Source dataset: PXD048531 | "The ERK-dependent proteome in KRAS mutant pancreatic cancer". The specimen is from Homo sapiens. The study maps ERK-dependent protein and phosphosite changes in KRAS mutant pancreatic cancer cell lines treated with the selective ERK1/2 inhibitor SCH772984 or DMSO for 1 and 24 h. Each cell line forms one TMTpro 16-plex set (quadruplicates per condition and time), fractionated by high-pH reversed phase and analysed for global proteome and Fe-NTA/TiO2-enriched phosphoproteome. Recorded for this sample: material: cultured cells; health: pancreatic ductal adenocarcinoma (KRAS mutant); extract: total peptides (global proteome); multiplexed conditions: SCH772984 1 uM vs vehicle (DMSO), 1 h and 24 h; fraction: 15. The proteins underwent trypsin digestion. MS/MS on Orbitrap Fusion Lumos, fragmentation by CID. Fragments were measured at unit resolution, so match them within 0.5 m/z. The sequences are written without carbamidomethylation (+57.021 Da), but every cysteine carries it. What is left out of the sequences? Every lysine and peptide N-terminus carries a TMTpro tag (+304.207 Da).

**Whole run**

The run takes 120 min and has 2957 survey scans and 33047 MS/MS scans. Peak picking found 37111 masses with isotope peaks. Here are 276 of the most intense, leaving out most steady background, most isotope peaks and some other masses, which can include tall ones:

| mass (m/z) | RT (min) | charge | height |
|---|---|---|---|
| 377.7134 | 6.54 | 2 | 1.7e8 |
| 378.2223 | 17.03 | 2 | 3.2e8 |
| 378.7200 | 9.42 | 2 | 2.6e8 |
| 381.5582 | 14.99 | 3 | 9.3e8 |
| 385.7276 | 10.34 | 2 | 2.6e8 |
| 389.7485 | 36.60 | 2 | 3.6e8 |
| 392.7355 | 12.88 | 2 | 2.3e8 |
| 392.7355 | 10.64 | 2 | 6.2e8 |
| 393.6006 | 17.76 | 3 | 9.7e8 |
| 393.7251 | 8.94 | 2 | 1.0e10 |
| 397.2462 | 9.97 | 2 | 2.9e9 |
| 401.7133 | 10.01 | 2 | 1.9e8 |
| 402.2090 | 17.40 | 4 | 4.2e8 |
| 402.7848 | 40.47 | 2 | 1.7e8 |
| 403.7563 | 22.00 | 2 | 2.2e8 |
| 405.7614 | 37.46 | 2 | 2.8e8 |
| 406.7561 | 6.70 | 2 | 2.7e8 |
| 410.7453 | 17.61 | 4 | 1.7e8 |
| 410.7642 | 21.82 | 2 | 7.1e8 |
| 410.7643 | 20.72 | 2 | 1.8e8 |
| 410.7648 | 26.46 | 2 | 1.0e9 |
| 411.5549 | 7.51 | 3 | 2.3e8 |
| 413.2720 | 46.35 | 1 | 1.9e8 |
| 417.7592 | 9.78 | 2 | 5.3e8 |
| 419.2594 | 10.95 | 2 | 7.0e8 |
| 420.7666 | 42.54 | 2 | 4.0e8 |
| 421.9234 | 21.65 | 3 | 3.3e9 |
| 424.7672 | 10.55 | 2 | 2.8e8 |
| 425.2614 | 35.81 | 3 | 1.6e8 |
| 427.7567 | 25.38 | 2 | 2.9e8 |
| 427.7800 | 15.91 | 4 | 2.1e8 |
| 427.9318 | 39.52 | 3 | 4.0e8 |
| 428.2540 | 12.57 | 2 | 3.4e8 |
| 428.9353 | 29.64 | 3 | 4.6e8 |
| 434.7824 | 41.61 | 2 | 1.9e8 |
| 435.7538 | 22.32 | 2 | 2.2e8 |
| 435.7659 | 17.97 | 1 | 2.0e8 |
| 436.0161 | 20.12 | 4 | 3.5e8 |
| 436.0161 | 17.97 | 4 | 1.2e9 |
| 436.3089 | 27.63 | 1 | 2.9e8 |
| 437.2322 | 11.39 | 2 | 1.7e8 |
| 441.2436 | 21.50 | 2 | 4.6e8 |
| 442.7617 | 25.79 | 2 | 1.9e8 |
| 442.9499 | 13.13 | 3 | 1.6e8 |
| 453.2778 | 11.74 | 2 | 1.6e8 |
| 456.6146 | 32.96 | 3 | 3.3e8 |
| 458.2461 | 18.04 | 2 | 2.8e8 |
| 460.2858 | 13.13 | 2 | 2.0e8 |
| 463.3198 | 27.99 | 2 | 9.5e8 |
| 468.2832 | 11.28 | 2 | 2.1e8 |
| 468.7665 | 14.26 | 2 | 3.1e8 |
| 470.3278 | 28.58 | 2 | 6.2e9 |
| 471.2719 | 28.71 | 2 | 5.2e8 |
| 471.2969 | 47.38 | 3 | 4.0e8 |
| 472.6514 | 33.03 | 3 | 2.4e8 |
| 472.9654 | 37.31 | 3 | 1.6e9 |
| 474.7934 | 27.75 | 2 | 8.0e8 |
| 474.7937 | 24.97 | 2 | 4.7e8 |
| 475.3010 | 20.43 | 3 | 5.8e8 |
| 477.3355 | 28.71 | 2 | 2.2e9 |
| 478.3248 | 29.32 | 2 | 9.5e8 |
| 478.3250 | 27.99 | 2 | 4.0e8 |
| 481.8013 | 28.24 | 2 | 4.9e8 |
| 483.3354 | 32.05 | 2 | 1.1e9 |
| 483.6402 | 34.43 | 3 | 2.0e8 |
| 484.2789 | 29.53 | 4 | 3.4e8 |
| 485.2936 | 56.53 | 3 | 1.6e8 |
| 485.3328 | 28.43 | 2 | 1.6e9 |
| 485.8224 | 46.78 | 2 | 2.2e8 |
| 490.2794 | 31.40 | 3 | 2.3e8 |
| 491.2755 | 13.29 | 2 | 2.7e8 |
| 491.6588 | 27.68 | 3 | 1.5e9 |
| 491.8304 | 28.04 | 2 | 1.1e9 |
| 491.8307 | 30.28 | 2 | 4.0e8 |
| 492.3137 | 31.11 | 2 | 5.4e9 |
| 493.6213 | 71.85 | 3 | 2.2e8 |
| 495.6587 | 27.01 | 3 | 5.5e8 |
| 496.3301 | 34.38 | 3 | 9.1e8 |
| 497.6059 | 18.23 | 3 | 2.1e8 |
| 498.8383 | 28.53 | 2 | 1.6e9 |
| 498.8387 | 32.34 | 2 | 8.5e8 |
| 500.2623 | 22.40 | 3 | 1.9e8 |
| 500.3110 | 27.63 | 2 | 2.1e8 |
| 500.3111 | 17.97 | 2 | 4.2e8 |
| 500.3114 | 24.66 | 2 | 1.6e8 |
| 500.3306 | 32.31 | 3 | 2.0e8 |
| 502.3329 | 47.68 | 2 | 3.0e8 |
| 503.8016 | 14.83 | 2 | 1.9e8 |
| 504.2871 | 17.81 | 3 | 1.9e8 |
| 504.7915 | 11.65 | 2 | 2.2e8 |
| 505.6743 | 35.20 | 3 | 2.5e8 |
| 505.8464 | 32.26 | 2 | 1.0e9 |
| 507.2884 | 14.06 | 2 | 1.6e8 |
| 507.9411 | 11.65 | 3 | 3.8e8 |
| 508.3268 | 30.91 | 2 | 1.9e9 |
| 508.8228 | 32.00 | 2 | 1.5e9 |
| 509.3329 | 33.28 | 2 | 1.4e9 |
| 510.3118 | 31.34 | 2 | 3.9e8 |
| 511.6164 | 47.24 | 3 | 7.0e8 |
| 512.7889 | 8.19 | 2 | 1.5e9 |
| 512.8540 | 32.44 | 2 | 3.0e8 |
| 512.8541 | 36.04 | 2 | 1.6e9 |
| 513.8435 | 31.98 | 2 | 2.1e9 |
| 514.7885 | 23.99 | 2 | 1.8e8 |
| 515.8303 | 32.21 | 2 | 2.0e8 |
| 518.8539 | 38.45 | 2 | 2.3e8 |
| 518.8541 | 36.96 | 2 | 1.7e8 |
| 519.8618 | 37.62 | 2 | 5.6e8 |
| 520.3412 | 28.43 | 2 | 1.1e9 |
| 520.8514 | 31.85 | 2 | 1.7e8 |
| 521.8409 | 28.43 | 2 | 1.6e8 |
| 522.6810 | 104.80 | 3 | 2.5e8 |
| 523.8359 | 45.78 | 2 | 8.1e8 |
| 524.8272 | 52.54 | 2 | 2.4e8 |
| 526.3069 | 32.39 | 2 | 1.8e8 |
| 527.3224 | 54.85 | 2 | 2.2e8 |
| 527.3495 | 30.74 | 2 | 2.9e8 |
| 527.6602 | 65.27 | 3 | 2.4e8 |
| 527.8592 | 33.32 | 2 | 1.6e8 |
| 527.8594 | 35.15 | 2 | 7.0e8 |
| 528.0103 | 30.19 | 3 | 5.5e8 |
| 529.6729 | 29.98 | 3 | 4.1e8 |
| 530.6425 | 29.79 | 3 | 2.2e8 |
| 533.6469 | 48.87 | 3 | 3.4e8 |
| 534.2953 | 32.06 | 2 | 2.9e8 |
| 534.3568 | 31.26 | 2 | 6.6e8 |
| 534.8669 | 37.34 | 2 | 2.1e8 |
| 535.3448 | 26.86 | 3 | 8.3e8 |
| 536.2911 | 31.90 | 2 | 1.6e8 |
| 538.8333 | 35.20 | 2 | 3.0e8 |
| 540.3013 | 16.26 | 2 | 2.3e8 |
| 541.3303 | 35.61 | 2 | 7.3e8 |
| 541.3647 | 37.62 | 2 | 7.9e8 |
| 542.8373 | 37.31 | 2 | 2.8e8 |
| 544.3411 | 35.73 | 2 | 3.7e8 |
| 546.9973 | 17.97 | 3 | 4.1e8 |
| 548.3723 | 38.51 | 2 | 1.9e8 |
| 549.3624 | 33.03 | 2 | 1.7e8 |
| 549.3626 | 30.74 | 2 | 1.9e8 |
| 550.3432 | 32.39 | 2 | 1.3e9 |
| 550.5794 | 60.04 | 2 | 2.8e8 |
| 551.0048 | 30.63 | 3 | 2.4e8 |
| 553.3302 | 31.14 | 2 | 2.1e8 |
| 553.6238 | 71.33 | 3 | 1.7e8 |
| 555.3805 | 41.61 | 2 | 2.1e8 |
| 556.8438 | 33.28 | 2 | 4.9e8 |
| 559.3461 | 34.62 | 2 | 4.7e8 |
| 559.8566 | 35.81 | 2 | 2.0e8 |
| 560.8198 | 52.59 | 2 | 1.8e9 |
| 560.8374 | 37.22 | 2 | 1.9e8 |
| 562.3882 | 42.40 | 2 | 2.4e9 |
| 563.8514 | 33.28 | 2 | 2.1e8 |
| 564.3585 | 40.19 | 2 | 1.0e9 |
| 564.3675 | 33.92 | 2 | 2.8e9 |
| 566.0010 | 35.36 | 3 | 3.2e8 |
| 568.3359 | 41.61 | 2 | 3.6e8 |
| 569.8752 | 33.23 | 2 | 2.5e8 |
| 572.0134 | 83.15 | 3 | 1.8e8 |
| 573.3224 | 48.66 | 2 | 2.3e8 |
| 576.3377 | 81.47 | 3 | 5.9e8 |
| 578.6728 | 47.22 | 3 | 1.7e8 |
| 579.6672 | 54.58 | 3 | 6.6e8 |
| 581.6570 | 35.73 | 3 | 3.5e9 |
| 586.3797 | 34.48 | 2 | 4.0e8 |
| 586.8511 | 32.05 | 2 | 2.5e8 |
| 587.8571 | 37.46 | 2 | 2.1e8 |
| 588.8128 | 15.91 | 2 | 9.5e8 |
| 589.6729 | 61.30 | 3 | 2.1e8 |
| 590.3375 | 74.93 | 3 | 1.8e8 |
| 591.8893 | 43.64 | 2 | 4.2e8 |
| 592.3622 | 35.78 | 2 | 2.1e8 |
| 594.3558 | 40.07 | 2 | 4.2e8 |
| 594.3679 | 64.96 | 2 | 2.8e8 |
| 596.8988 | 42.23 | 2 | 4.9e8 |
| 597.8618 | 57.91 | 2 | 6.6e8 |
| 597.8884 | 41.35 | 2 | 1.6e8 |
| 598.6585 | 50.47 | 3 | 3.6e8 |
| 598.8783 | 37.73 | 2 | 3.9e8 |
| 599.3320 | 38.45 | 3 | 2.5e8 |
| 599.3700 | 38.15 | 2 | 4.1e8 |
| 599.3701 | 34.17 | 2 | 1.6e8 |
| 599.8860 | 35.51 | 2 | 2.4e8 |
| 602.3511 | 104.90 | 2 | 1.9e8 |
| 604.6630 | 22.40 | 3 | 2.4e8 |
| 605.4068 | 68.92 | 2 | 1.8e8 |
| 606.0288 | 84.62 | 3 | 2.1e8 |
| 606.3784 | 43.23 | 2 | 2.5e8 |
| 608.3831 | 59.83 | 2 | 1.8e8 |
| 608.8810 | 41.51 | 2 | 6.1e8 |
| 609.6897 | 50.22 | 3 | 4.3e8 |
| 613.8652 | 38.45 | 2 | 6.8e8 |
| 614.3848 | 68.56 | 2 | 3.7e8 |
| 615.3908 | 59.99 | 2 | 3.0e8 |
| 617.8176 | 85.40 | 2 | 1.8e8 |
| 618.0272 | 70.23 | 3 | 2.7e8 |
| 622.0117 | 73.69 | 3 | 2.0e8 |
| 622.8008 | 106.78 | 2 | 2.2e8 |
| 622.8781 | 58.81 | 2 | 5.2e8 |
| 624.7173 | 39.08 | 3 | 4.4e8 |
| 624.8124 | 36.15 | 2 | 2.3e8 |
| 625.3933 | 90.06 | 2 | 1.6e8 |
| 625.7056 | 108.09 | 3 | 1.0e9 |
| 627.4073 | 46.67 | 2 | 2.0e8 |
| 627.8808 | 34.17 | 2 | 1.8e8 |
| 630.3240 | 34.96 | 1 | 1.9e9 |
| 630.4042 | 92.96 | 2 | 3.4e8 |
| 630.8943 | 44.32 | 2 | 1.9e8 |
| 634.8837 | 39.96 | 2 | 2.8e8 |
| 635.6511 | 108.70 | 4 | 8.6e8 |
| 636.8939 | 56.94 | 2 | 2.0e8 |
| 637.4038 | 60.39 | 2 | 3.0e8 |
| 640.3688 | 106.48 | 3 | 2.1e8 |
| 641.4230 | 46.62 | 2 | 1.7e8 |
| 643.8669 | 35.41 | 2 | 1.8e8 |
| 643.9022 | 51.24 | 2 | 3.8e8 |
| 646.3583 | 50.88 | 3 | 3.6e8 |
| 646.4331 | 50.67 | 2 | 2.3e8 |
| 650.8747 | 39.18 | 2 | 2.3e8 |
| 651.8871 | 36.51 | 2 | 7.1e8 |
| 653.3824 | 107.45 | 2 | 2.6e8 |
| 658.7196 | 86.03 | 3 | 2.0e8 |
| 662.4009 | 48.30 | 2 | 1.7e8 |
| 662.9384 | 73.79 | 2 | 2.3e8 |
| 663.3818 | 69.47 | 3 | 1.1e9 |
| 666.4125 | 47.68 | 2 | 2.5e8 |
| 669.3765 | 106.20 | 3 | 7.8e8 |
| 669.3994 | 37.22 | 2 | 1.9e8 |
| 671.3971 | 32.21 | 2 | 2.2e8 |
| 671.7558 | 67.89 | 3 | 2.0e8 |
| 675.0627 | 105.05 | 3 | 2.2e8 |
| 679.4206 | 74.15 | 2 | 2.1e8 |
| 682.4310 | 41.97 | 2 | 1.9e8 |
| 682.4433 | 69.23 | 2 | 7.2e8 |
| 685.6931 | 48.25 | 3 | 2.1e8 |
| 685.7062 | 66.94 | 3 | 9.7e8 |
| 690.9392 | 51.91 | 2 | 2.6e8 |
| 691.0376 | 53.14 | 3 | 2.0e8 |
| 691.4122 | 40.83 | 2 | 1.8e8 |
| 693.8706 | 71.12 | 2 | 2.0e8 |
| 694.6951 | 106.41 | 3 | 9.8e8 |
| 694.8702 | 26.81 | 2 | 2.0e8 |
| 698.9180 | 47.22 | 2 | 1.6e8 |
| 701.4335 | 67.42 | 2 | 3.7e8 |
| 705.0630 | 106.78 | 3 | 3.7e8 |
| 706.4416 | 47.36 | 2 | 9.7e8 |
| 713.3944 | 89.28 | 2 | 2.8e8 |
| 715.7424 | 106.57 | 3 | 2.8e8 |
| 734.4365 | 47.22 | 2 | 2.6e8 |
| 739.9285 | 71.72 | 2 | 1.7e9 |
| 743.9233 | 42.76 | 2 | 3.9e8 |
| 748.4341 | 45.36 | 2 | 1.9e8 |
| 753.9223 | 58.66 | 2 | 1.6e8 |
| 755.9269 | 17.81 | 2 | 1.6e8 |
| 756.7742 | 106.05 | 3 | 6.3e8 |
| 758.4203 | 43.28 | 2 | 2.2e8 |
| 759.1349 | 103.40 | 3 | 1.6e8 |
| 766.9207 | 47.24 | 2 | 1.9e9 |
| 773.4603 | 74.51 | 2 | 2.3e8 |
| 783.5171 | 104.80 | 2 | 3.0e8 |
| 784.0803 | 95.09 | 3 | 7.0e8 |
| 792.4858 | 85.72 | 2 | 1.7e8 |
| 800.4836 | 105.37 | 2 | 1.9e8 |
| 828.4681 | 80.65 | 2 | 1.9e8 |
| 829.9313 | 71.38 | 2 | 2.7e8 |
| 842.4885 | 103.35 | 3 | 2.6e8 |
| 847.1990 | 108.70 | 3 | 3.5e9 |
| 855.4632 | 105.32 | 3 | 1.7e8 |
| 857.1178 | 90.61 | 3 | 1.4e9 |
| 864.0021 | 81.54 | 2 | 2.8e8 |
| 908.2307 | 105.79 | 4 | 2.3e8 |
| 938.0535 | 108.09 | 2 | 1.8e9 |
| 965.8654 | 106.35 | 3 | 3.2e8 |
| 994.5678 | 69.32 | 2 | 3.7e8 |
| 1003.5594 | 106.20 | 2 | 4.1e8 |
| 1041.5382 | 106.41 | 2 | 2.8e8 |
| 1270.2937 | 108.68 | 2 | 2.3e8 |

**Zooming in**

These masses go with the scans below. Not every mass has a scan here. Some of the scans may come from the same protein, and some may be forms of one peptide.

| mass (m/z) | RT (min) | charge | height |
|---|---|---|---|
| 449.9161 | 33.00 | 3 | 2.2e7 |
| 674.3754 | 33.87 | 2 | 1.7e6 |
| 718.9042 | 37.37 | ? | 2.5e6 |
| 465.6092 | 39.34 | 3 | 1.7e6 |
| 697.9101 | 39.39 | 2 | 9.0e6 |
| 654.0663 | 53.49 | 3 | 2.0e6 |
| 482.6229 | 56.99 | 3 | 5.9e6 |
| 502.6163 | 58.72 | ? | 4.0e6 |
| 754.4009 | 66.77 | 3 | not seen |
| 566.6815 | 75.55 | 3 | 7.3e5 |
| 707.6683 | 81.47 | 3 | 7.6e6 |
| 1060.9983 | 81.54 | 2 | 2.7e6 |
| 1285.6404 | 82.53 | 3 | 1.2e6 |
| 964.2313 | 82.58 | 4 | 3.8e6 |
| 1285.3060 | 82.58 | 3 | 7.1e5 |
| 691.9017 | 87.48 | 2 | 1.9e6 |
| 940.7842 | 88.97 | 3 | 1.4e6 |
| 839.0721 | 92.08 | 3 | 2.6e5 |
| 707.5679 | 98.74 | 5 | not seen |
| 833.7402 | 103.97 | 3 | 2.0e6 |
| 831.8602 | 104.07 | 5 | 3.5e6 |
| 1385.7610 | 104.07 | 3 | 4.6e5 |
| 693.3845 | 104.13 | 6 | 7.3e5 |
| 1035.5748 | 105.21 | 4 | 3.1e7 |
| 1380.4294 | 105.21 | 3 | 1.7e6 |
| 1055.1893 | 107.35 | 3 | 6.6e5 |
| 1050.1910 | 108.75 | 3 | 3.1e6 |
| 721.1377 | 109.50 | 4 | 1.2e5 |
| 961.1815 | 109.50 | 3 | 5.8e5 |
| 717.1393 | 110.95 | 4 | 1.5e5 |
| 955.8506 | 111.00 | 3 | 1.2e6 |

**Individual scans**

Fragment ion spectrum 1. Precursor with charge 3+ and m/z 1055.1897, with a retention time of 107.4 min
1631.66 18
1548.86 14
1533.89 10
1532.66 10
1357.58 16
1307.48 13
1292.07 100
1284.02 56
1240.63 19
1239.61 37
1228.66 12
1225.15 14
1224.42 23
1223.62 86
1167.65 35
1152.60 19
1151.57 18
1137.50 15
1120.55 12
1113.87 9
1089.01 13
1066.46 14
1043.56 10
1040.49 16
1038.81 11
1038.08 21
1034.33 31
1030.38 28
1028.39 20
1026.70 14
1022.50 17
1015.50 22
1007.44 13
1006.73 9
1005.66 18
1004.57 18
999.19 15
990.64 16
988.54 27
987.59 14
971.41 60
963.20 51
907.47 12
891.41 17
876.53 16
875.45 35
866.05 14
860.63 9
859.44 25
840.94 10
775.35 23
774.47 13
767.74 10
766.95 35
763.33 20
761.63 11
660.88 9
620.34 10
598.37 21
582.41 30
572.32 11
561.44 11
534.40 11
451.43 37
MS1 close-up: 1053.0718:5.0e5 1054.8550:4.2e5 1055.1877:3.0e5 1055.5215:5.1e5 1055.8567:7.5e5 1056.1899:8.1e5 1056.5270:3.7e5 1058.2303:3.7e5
Candidate: GAQAMQFGQPLVFDMAYENYM[+15.9949]K
Certainty: 95%
Alternatives: GAQAMQFGQPLVFDM[+15.9949]AYENYMK (prob. 5%)
The doubt is over which residue is modified.
Fragment ions, taking the likeliest candidate: y1 451.43; y2 598.37; y3 761.63; y4 875.45; y5 1004.57; y6 1167.65; y10 1631.66; y11^2 866.05; y13^2 971.41; y16^2 1137.50; b3 561.44; b5 763.33; b6 891.41; b9 1223.62; b12 1532.66; b12^2 766.95; b13^2 840.94; b15^2 963.20; b16^2 999.19; b20^2 1284.02; y4+i 876.53

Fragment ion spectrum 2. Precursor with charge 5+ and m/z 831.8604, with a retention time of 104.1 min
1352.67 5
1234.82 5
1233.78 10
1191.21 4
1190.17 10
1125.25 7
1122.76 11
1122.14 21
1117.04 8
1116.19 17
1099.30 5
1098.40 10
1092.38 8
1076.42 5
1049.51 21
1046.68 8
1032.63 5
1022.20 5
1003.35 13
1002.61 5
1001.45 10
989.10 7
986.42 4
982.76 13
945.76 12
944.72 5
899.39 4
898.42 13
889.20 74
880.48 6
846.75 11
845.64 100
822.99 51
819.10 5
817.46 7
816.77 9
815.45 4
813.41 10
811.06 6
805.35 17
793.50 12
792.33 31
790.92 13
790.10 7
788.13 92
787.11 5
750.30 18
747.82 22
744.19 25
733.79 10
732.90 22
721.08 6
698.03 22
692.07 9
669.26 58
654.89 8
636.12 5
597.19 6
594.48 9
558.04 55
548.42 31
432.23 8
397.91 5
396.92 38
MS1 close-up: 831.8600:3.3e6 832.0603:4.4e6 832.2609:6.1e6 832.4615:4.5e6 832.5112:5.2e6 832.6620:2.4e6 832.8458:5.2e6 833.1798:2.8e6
Candidate: KYTLPPGVDPTQVSSSLSPEGTLTVEAPM[+15.9949]PK
Certainty: 99%
Fragment ions: y2 548.42; y4 792.33; y4^2 396.92; y5^2 432.23; y14^2 889.20; y15^2 945.76; y16^2 989.10; y17^2 1032.63; b3 1001.45; b4^2 558.04; b6^2 654.89; b9^2 790.92; b13^2 1003.35; b14^2 1046.68; b18^2 1233.78; b8^2 or y11^2 732.90; y13^2 or y5-18 845.64; y4+i 793.50; b3+i 1002.61

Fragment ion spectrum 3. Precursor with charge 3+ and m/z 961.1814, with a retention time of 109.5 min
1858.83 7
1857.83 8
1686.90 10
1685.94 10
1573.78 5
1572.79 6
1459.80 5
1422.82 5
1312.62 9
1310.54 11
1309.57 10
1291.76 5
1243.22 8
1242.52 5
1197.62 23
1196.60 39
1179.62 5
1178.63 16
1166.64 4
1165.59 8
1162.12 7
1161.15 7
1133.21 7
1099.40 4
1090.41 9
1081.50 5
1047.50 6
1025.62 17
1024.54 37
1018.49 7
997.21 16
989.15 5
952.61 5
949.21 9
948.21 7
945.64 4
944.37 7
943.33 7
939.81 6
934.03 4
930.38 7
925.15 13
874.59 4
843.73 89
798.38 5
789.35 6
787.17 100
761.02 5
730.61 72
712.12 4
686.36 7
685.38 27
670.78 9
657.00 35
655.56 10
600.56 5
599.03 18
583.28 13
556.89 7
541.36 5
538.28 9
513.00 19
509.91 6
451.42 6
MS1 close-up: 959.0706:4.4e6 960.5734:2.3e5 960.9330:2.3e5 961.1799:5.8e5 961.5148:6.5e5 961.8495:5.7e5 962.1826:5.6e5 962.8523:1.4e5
Candidate: AVANETGAFFFLIN[+0.9840]GPEIM[+15.9949]SK
Certainty: 99%
Fragment ions: y1 451.42; y2 538.28; y3 685.38; y4 798.38; y6 1024.54; y6^2 513.00; y7 1081.50; y7^2 541.36; y8 1196.60; y8^2 599.03; y9 1309.57; y9^2 655.56; y10 1422.82; y10^2 712.12; y16^2 1047.50; b5 789.35; b8 1018.49; b9 1165.59; b9^2 583.28; b10 1312.62; b10^2 657.00; b11 1459.80; b11^2 730.61; b12 1572.79; b12^2 787.17; b13 1685.94; b13^2 843.73; b15 1857.83; y8-18 1178.63; y9-18 1291.76; b7-17 930.38; y3+i 686.36; y6+i 1025.62; b9+i 1166.64; y8+i 1197.62; b12+i 1573.78; b13+i 1686.90; b15+i 1858.83

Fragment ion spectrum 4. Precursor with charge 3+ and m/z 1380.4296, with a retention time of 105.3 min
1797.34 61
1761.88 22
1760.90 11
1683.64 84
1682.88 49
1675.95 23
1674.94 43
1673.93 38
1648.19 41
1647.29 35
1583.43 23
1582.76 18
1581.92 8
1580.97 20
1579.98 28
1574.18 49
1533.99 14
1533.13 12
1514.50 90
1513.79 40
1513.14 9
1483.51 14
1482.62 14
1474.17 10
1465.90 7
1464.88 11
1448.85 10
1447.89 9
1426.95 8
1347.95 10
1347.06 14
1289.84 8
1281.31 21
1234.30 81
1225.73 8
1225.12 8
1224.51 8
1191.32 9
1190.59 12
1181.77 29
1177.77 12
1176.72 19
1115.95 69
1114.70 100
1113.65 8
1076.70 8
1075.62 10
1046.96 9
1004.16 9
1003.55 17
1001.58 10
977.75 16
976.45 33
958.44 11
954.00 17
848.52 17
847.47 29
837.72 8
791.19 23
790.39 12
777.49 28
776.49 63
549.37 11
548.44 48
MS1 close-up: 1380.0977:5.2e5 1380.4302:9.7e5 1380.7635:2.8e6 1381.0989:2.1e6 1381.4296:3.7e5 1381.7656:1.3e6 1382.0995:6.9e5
Against scan 2, the neutral mass is about 16.00 Da lighter. Recurring here: scan 2's b3, b14^2 and y2. Moved by the same mass: scan 2's y4 to 776.49.
Candidate: KYTLPPGVDPTQVSSSLSPEGTLTVEAPMPK
Certainty: 99%
Fragment ions: y2 548.44; y4 776.49; y5 847.47; y6 976.45; y7 1075.62; y8 1176.72; y9 1289.84; y13 1673.93; y13^2 837.72; y14 1760.90; y20^2 1181.77; y27^2 1513.79; b3 1001.58; b4 1114.70; b9 1579.98; b9^2 790.39; b14^2 1046.96; b17^2 1190.59; b20^2 1347.06; b23^2 1482.62; b24^2 1533.13; b25^2 1582.76; b26^2 1647.29; b27^2 1682.88; y11 or b8-17 1447.89; b8 or y26^2 1464.88; y2+i 549.37; y4+i 777.49; y5+i 848.52; y7+i 1076.70; y8+i 1177.77; b9+i 1580.97; y13+i 1674.94

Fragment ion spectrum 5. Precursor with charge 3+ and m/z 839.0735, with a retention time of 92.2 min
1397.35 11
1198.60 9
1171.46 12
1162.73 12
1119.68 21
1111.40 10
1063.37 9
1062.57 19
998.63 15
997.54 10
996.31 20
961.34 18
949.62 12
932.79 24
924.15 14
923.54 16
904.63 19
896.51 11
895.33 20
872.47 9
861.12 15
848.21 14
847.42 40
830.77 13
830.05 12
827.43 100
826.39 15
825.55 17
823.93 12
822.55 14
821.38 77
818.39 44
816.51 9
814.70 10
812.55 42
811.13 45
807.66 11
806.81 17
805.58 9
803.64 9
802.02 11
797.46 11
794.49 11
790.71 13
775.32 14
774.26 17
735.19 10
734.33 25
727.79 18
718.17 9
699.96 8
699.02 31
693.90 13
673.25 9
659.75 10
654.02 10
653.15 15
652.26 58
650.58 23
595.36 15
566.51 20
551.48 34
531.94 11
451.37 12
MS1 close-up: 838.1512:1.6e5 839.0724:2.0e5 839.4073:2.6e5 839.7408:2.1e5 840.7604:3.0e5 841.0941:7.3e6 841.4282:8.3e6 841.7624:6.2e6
Candidate: NFPAIGGTGPTSDTGWGCM[+15.9949]LR
Certainty: 99%
Fragment ions: y4 595.36; y5 652.26; y7 895.33; y8 996.31; y9 1111.40; y12^2 699.02; y13^2 727.79; y15^2 806.81; b4 734.33; b5 847.42; b6 904.63; b8 1062.57; b9 1119.68; b14^2 811.13; b16^2 932.79; y6-17 821.38; b14-18^2 802.02; b16-18^2 923.54; y11^2 or b11-18^2 650.58; b7 or b17^2 961.34; y10 or b10-18 1198.60; y5+i 653.15; b4+i 735.19; y6-17+i 822.55; y7+i 896.51; b8+i 1063.37

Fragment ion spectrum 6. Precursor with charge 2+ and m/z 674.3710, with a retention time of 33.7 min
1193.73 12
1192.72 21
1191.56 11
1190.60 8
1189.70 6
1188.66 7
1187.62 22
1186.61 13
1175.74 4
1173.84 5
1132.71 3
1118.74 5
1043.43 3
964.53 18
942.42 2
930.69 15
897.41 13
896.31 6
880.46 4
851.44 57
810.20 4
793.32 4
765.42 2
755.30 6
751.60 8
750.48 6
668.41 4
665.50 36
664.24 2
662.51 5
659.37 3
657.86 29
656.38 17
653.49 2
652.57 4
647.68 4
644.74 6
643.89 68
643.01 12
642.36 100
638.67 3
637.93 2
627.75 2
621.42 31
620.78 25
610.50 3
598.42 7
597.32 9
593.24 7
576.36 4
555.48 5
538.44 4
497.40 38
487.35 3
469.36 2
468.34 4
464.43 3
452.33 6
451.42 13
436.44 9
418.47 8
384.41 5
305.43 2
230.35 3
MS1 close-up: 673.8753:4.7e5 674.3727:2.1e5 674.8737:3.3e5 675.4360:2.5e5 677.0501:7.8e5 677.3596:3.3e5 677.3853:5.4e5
Candidate: LHAEFAAER
Certainty: 90%
Fragment ions: y5 593.24; y7 793.32; y8 930.69; b1 418.47; b2 555.48; b4 755.30; y5-17 576.36; precursor-18^2 665.50

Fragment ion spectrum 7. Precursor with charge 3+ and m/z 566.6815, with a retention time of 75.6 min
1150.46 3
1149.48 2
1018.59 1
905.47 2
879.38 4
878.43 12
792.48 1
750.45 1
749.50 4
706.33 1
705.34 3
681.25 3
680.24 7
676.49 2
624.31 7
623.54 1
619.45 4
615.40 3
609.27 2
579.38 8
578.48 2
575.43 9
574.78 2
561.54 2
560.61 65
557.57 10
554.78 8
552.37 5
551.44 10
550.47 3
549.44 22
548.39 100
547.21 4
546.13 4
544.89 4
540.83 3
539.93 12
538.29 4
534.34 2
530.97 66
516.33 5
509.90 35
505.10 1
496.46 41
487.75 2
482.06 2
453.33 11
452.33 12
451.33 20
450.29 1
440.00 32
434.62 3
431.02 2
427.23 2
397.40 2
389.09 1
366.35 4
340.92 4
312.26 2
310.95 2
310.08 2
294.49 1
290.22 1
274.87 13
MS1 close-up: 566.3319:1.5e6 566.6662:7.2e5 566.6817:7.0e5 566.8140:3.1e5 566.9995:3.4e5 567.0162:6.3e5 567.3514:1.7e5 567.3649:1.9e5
Candidate: SITEGLLTQK
Certainty: 99%
Fragment ions: y1 451.33; y2 579.38; y3 680.24; y3^2 340.92; b5 792.48; b6 905.47; b7^2 509.90; b8^2 560.61; b9^2 624.31; b8-18^2 551.44; b9-18^2 615.40; y3+i 681.25

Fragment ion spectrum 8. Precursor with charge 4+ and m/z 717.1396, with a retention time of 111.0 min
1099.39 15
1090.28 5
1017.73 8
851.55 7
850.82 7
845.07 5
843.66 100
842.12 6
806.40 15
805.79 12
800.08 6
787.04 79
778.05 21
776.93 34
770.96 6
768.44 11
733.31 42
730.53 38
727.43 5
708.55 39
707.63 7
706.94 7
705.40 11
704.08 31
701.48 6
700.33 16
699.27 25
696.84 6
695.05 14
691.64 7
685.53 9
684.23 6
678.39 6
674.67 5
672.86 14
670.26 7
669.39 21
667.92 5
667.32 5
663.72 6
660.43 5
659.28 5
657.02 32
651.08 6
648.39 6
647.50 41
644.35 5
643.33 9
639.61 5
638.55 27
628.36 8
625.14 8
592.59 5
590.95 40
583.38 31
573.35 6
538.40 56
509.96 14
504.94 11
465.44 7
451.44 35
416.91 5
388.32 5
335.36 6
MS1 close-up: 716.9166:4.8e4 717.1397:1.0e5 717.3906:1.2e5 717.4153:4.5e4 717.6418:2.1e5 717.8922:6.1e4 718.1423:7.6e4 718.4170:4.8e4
Against scan 3, the neutral mass is about 15.99 Da lighter. Recurring here: that scan's b10^2, b11^2, b12^2, b13^2, y1 and y2. Moved by the same mass, divided by the ion's charge: scan 3's y3 to 669.39, y6^2 to 504.94, y8^2 to 590.95, y9^2 to 647.50, y10^2 to 704.08.
Candidate: AVANETGAFFFLIN[+0.9840]GPEIMSK
Certainty: 95%
Fragment ions: y1 451.44; y2 538.40; y3 669.39; y3^2 335.36; y6^2 504.94; y8^2 590.95; y9^2 647.50; y10^2 704.08; b4 660.43; b8^2 509.96; b10^2 657.02; b11^2 730.53; b12^2 787.04; b13^2 843.66; b18^2 1099.39; y10-18^2 695.05; y11-18^2 768.44; b4-17 643.33; y3+i 670.26

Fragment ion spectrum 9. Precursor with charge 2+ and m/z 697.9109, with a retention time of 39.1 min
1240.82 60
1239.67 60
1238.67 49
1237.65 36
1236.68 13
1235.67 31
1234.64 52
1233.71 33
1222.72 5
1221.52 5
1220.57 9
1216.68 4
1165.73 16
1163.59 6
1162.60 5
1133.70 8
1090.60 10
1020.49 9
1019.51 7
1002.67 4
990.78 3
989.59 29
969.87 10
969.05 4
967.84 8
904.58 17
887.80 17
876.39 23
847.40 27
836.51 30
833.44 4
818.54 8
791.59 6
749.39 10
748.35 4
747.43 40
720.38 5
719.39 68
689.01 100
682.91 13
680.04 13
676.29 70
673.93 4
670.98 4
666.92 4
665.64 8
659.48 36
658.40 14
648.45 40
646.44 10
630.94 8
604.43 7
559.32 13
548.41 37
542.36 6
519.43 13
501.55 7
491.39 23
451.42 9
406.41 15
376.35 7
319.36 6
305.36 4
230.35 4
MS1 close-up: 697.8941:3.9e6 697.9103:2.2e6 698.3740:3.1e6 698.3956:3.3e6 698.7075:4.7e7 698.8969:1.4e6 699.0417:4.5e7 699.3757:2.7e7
Candidate: ADLDQPK
Certainty: 99%
Fragment ions: y1 451.42; y2 548.41; y3 676.29; y4 791.59; y5 904.58; y6 1019.51; b1 376.35; b2 491.39; b3 604.43; b4 719.39; b5 847.40; y3-18 658.40; y6-17 1002.67; precursor-18^2 689.01; b4+i 720.38

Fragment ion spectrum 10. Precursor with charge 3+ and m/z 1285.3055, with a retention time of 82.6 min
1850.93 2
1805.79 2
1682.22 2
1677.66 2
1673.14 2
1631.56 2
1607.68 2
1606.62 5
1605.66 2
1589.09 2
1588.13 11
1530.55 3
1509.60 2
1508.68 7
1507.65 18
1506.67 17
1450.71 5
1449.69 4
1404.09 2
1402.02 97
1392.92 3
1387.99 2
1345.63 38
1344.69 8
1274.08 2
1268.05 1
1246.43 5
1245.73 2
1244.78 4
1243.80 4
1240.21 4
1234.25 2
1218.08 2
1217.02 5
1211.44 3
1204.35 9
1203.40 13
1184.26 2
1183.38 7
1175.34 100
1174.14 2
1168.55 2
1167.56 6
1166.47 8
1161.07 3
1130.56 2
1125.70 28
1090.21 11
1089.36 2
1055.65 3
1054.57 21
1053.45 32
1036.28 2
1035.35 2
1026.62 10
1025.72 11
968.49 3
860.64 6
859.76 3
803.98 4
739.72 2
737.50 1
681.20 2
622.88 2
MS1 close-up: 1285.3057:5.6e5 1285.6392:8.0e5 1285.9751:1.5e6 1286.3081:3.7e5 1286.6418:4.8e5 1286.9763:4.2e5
Candidate: KYTELPHGAISEDQAVGPADIPCDSTGQTST
Certainty: 99%
Fragment ions: y10 1053.45; y11 1166.47; y14 1449.69; y15 1506.67; y16 1605.66; b1 737.50; b5 1243.80; b13^2 1025.72; b17^2 1203.40; b20^2 1344.69; y10-18 1035.35; y10+i 1054.57; y11+i 1167.56; b5+i 1244.78; y15+i 1507.65

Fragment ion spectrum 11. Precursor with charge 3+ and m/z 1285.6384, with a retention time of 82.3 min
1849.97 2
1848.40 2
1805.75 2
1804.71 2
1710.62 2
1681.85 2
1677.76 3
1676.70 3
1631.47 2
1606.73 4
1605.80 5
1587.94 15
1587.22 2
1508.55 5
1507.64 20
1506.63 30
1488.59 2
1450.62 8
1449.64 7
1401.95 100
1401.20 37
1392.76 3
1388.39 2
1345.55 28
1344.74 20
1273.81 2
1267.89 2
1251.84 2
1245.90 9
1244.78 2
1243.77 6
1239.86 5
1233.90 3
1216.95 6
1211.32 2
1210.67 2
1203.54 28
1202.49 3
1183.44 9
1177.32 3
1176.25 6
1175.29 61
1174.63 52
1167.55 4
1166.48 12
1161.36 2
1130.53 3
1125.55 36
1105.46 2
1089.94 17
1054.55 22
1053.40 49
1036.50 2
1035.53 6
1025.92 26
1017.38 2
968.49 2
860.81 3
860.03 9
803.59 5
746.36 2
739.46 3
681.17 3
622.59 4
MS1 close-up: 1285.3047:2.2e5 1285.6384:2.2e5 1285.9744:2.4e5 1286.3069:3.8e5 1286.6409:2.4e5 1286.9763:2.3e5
Candidate: KYTELPHGAISEDQAVGPADIPCDSTGQTST picked at isotope +1
Certainty: 85%
Fragment ions: y7 681.17; y10 1053.40; y11 1166.48; y14 1449.64; y15 1506.63; y17 1676.70; y18 1804.71; b4 1130.53; b5 1243.77; b5^2 622.59; b7^2 739.46; b10^2 860.03; b13^2 1025.92; b14^2 1089.94; b15^2 1125.55; b16^2 1174.63; b17^2 1203.54; b18^2 1251.84; b20^2 1344.74; b21^2 1401.20; b24^2 1587.22; b30^3 1245.90; y15-18 1488.59; b9-18 1587.94; y10+i 1054.55; y11+i 1167.55; b5+i 1244.78; y14+i 1450.62; y15+i 1507.64; y17+i 1677.76; y18+i 1805.75

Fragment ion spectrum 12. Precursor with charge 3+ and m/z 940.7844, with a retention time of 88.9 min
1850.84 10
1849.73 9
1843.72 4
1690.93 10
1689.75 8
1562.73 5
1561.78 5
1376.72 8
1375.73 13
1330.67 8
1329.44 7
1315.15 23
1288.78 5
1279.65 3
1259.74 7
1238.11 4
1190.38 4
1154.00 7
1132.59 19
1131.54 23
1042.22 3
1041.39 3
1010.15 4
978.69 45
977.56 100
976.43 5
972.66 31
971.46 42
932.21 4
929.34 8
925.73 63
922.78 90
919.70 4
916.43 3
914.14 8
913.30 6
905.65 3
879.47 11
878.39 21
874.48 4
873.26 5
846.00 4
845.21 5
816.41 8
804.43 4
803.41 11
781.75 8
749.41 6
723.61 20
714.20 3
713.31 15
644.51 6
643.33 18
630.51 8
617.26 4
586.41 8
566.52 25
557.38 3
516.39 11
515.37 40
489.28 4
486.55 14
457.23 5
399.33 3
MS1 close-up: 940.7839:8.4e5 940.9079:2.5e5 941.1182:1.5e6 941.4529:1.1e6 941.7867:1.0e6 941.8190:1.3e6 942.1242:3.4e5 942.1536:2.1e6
Candidate: PALYEVPDGEWQCPACQPATAR
Certainty: 99%
Fragment ions: y5 515.37; y6 643.33; y7 803.41; y9 971.46; y9^2 486.55; y10 1131.54; y10^2 566.52; y11^2 630.51; y12^2 723.61; y14^2 816.41; y16 1843.72; y16^2 922.78; b3 586.41; b4 749.41; b5 878.39; b6 977.56; b10 1375.73; b11 1561.78; b11^2 781.75; b12 1689.75; b13^2 925.73; b17^2 1154.00; b13-18^2 916.43; y5+i 516.39; y6+i 644.51; y7+i 804.43; b5+i 879.47; b6+i 978.69; y10+i 1132.59; b10+i 1376.72; b11+i 1562.73; b12+i 1690.93

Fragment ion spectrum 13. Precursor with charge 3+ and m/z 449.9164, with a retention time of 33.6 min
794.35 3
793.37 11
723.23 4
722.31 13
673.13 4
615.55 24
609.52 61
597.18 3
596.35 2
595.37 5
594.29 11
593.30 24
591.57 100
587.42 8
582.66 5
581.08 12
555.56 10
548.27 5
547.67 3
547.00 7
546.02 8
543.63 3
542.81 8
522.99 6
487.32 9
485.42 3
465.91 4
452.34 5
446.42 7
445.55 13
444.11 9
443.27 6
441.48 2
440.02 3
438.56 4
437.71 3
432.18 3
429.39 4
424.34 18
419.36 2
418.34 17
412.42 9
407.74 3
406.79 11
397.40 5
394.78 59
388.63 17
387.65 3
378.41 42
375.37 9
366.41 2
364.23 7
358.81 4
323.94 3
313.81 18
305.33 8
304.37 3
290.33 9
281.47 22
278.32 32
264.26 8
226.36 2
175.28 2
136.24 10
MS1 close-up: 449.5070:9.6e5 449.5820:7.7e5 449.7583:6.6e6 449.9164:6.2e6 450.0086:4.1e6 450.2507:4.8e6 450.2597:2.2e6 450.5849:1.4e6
Same neutral mass as scan 6, in a different charge state and at about the same time. Shared peaks include scan 6's b1, y5 and y7.
Candidate: LHAEFAAER
Certainty: 99%
Fragment ions: y1 175.28; y5 593.30; y6 722.31; y7 793.37; y7^2 397.40; y8^2 465.91; b1 418.34; b2^2 278.32; b3^2 313.81; b4^2 378.41; b6^2 487.32; b7^2 522.99; b8^2 587.42; precursor-18^3 444.11; b1+i 419.36; y5+i 594.29; y6+i 723.23; y7+i 794.35

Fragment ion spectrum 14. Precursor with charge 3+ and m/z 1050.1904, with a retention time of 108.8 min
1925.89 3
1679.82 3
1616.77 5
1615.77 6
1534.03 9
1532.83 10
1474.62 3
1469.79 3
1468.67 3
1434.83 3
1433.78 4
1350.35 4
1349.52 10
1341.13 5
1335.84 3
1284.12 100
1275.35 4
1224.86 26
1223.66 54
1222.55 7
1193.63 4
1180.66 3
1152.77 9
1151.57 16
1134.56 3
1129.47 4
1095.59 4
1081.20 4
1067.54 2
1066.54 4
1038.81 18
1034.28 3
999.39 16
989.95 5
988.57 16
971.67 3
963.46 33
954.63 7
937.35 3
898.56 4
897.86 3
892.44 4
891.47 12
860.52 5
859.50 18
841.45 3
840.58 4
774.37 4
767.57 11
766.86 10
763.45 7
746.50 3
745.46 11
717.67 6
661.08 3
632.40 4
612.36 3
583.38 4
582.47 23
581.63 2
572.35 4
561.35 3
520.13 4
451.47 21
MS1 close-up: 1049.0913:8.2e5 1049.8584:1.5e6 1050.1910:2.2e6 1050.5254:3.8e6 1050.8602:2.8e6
Candidate: unknown

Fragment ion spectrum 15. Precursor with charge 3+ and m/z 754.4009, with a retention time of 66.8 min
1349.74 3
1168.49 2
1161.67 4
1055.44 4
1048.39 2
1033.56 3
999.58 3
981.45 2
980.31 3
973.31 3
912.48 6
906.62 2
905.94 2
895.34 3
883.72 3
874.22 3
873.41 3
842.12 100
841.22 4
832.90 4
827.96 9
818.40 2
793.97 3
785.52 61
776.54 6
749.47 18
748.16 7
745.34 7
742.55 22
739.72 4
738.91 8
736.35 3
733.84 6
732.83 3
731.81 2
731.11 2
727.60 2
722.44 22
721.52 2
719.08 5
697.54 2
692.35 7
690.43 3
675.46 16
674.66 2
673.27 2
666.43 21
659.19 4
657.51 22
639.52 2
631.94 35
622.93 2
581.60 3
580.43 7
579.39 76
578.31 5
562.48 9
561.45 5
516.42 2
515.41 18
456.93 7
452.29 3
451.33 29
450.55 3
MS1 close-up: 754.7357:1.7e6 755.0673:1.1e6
Candidate: PICPTCQTSYGIQK
Certainty: 99%
Fragment ions: y1 451.33; y2 579.39; y4 749.47; y5 912.48; y6 999.58; y10^2 745.34; y11^2 793.97; b2 515.41; b5 873.41; b6 1033.56; b7 1161.67; b8^2 631.94; b9 1349.74; b11^2 785.52; b12^2 842.12; b13^2 905.94; y2-17 562.48; b3-18 657.51; b9-18^2 666.43; y1+i 452.29; b2+i 516.42; y2+i 580.43

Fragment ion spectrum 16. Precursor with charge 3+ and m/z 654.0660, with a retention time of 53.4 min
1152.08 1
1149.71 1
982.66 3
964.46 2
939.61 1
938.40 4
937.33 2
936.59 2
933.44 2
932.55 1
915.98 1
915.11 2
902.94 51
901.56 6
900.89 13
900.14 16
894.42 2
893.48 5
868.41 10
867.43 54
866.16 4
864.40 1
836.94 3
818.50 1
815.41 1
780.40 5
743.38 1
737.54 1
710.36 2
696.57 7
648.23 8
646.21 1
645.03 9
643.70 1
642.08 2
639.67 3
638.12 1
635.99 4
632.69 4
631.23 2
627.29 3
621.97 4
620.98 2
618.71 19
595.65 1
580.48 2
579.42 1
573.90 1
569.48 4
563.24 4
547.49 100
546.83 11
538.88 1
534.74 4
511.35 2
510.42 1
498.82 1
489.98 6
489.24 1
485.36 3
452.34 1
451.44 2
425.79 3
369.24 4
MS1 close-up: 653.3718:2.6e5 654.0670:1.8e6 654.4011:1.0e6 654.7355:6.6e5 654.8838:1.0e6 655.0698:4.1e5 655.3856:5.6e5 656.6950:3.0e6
Candidate: KLQDPSNPAIIR
Certainty: 99%
Fragment ions: y5 569.48; y8 867.43; y9 982.66; b1^2 369.24; b3^2 489.98; b4^2 547.49; b6^2 639.67; b7^2 696.57; b9^2 780.40; b10^2 836.94; b11^2 893.48; y10-18^2 546.83; precursor-18^3 648.23; y8+i 868.41

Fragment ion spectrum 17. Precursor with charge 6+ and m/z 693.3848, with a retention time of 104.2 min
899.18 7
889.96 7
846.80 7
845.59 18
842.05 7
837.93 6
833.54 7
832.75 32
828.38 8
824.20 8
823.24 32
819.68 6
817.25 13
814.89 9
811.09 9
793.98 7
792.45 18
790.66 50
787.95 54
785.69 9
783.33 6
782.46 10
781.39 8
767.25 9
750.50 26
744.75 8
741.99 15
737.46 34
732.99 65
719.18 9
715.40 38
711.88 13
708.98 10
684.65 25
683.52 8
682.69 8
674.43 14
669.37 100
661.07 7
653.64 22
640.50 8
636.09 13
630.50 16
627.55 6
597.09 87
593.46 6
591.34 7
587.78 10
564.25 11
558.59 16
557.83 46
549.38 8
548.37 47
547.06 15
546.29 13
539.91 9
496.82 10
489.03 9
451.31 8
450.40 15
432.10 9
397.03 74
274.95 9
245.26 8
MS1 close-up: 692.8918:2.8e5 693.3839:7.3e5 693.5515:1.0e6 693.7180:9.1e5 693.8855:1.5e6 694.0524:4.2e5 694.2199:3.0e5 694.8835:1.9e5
The same neutral mass as scan 2, at another charge and at about the same time. The peaks in common include that scan's b4^2, b9^2, y2, y4 and y4^2.
Candidate: KYTLPPGVDPTQVSSSLSPEGTLTVEAPM[+15.9949]PK
Certainty: 99%
Fragment ions: y2 548.37; y2^2 274.95; y4 792.45; y4^2 397.03; y6^2 496.82; y7^2 546.29; y8^2 597.09; y9^2 653.64; b1 737.46; b4^2 557.83; b7^2 683.52; b8^2 732.99; b9^2 790.66; y13^2 or y5-18 845.59; y2+i 549.38

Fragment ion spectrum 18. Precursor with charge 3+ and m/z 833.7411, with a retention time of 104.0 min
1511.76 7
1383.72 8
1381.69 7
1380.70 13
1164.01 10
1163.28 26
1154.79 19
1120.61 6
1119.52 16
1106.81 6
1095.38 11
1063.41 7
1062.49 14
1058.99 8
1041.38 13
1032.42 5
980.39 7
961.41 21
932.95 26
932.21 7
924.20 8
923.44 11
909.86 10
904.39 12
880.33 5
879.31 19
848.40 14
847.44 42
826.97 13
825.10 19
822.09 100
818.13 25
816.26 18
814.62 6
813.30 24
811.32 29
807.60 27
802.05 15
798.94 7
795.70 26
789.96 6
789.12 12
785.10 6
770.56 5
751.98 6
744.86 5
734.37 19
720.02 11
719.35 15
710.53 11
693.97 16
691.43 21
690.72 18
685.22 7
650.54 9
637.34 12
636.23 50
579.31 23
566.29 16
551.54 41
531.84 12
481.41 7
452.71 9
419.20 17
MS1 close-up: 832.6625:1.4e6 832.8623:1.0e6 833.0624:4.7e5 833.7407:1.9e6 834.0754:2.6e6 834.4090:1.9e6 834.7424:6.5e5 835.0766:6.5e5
Relative to scan 5, the neutral mass is about 16.00 Da lighter. The peaks in common include that scan's b4, b5, b6, b8, b9, b14^2 and b16^2. Shifted by that mass: that scan's y4 to 579.31, y5 to 636.23, y7 to 879.31, y8 to 980.39, y9 to 1095.38.
Candidate: NFPAIGGTGPTSDTGWGCMLR
Certainty: 99%
Fragment ions: y4 579.31; y5 636.23; y6 822.09; y7 879.31; y8 980.39; y9 1095.38; y12^2 690.72; y13^2 719.35; y16^2 826.97; b2 566.29; b4 734.37; b5 847.44; b6 904.39; b6^2 452.71; b8 1062.49; b9 1119.52; b14^2 811.32; b16^2 932.95; b20^2 1163.28; y18-18^2 909.86; b11-18^2 650.54; b12-18^2 693.97; b14-18^2 802.05; b16-18^2 923.44; y3 or b1 419.20; b7 or b17^2 961.41; y20^2 or b18^2 1041.38; y5+i 637.34; b5+i 848.40; y7+i 880.33; b8+i 1063.41; b9+i 1120.61

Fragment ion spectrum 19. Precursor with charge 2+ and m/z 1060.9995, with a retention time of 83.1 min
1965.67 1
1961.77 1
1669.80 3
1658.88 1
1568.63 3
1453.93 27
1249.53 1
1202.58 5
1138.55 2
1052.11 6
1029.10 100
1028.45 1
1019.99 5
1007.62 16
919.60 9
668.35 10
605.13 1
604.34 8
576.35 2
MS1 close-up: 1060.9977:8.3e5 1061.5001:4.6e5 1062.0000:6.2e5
Candidate: M[+15.9949]TN[+0.9840]GFSGADLTEICQR
Certainty: 90%
Fragment ions: y4 576.35; y7 919.60; y13 1453.93; y14 1568.63; y15 1669.80; b3 668.35; b9 1202.58; b13 1658.88; precursor-18^2 1052.11

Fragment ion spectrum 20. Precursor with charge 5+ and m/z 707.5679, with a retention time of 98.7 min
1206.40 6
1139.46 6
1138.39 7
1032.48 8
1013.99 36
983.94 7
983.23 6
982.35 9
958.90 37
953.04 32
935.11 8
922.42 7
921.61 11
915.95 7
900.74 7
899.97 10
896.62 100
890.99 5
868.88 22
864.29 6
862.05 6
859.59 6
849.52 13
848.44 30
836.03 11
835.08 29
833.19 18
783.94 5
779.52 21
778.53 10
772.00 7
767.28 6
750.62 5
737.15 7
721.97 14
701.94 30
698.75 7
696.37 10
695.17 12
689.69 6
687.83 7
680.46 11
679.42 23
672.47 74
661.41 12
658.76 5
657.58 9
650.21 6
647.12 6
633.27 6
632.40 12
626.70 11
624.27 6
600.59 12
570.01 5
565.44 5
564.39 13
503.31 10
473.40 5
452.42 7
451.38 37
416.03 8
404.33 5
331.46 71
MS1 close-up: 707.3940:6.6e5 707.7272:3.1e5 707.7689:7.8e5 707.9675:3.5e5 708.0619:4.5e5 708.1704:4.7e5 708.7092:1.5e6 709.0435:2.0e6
Candidate: VVETDPSPYCIVAPDTVIHCEGEPIK
Certainty: 90%
Fragment ions: y1 451.38; y2 564.39; y3 661.41; y3^2 331.46; y13^2 899.97; y13^3 600.59; y19^3 835.08; b1 404.33; b2 503.31; b3 632.40; b5 848.44; b7 1032.48; b13^2 868.88; y13-18^2 890.99; b13-18^2 859.59; y1+i 452.42; y2+i 565.44; b3+i 633.27; b5+i 849.52

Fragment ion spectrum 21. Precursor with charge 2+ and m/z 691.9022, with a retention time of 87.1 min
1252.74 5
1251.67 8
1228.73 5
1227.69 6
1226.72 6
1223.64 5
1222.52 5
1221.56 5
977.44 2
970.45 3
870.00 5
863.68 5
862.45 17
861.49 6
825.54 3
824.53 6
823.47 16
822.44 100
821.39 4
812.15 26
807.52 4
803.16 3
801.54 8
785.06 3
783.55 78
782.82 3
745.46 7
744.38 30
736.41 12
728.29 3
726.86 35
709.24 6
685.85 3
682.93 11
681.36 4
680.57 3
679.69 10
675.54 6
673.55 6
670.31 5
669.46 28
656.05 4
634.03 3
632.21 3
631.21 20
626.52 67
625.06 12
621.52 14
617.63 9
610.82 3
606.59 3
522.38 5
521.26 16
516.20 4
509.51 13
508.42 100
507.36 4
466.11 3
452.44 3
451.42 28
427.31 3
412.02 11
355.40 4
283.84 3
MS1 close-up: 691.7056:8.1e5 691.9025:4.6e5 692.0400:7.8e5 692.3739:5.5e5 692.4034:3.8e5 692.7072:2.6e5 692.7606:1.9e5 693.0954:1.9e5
Candidate: not identified

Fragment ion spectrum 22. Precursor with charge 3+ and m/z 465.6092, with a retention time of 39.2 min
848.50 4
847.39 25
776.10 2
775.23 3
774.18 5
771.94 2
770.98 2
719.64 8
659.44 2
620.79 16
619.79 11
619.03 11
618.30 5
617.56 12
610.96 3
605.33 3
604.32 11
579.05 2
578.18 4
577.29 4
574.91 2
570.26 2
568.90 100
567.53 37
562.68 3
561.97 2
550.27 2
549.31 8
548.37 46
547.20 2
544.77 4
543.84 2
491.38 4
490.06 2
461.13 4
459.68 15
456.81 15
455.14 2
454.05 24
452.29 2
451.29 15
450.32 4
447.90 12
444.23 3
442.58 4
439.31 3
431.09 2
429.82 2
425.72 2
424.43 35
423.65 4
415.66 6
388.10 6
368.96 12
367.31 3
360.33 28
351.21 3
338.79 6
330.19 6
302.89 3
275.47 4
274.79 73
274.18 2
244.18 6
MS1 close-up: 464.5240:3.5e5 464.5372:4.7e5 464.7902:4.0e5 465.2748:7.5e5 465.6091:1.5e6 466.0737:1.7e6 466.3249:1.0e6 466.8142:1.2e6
The same neutral mass as scan 9, in a different charge state and at about the same time. Shared peaks include scan 9's b2, b3, b5, y1 and y2.
Candidate: ADLDQPK
Certainty: 95%
Fragment ions: y1 451.29; y2 548.37; y2^2 274.79; b2 491.38; b3 604.32; b4^2 360.33; b5 847.39; b5^2 424.43; precursor-18^3 459.68; y1+i 452.29; y2+i 549.31; b3+i 605.33; b5+i 848.50

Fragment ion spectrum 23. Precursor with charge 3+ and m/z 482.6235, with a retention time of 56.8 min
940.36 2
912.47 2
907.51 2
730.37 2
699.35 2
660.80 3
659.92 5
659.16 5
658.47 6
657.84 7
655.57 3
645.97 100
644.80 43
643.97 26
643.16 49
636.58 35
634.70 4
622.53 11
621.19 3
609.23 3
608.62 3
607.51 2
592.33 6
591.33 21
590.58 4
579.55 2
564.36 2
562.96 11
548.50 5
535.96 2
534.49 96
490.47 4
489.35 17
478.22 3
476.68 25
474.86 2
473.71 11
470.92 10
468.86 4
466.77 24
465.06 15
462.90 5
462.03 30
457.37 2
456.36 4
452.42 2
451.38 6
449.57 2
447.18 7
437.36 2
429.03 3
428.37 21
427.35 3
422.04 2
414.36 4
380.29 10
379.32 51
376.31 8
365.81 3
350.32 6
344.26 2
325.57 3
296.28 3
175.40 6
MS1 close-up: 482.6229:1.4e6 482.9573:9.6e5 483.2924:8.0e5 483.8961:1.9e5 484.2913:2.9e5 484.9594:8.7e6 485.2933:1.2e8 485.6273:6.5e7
Candidate: ALPLRPDGFR
Certainty: 99%
Fragment ions: y3 379.32; y5 591.33; y5^2 296.28; y9^2 535.96; b1 376.31; b2 489.35; b5^2 428.37; b7^2 534.49; b8^2 562.96; b9^2 636.58; y3+i 380.29; b2+i 490.47; y5+i 592.33

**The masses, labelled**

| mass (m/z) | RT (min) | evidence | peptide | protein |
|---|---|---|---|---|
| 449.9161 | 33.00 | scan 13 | LHAEFAAER | DCTPP1 |
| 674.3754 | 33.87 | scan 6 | LHAEFAAER | DCTPP1 |
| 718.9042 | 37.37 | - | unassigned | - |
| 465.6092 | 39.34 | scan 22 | ADLDQPK | TOR4A |
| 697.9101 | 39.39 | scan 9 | ADLDQPK | TOR4A |
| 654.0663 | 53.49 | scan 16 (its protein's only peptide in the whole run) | KLQDPSNPAIIR | RRN3P2 (or a close relative) (rests on one peptide) |
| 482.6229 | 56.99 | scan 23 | ALPLRPDGFR | TOR4A |
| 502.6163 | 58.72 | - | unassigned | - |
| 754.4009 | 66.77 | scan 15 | PICPTCQTSYGIQK | DTX3L |
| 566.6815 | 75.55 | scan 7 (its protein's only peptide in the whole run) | SITEGLLTQK | ABITRAM (rests on one peptide) |
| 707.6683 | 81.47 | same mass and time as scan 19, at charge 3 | M[+15.9949]TN[+0.9840]GFSGADLTEICQR | VCP |
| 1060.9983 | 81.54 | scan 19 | M[+15.9949]TN[+0.9840]GFSGADLTEICQR | VCP |
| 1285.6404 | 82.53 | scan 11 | KYTELPHGAISEDQAVGPADIPCDSTGQTST picked at isotope +1 | DCTPP1 |
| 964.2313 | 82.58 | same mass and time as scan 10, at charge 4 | KYTELPHGAISEDQAVGPADIPCDSTGQTST | DCTPP1 |
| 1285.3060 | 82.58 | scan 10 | KYTELPHGAISEDQAVGPADIPCDSTGQTST | DCTPP1 |
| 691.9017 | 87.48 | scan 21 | unassigned | - |
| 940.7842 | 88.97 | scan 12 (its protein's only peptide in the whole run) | PALYEVPDGEWQCPACQPATAR | BAZ1B (rests on one peptide) |
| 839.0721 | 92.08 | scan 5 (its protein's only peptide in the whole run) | NFPAIGGTGPTSDTGWGCM[+15.9949]LR | ATG4B (rests on one peptide) |
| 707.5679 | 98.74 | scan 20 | VVETDPSPYCIVAPDTVIHCEGEPIK | VCP |
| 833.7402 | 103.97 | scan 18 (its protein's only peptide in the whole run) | NFPAIGGTGPTSDTGWGCMLR | ATG4B (rests on one peptide) |
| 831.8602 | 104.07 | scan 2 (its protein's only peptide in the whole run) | KYTLPPGVDPTQVSSSLSPEGTLTVEAPM[+15.9949]PK | HSPB1 (rests on one peptide) |
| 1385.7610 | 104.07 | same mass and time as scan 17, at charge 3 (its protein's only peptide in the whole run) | KYTLPPGVDPTQVSSSLSPEGTLTVEAPM[+15.9949]PK | HSPB1 (rests on one peptide) |
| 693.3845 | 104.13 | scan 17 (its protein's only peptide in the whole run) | KYTLPPGVDPTQVSSSLSPEGTLTVEAPM[+15.9949]PK | HSPB1 (rests on one peptide) |
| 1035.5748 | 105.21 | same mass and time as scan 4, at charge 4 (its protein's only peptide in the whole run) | KYTLPPGVDPTQVSSSLSPEGTLTVEAPMPK | HSPB1 (rests on one peptide) |
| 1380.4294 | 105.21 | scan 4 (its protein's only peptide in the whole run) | KYTLPPGVDPTQVSSSLSPEGTLTVEAPMPK | HSPB1 (rests on one peptide) |
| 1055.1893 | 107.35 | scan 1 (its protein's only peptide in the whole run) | GAQAMQFGQPLVFDMAYENYM[+15.9949]K (site uncertain) | TRMT10C (rests on one peptide) |
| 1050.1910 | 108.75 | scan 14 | unassigned | - |
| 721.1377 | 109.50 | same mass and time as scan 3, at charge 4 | AVANETGAFFFLIN[+0.9840]GPEIM[+15.9949]SK | VCP |
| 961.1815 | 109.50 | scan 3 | AVANETGAFFFLIN[+0.9840]GPEIM[+15.9949]SK | VCP |
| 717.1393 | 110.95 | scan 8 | AVANETGAFFFLIN[+0.9840]GPEIMSK | VCP |
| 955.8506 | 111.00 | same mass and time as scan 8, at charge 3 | AVANETGAFFFLIN[+0.9840]GPEIMSK | VCP |

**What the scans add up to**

- Scans 3, 8, 19 and 20: 3 peptides of Transitional endoplasmic reticulum ATPase (VCP, P55072). These scans cover residues 165-190, 257-277 and 678-693 of its 806 residues.
- Scans 6, 10, 11 and 13: 2 peptides of dCTP pyrophosphatase 1 (DCTPP1, Q9H773). These scans cover residues 37-45 and 140-170 of its 170 residues.
- Scans 9, 22 and 23: 2 peptides of Torsin-4A (TOR4A, Q9NXH8). These scans cover residues 69-75 and 318-327 of its 423 residues.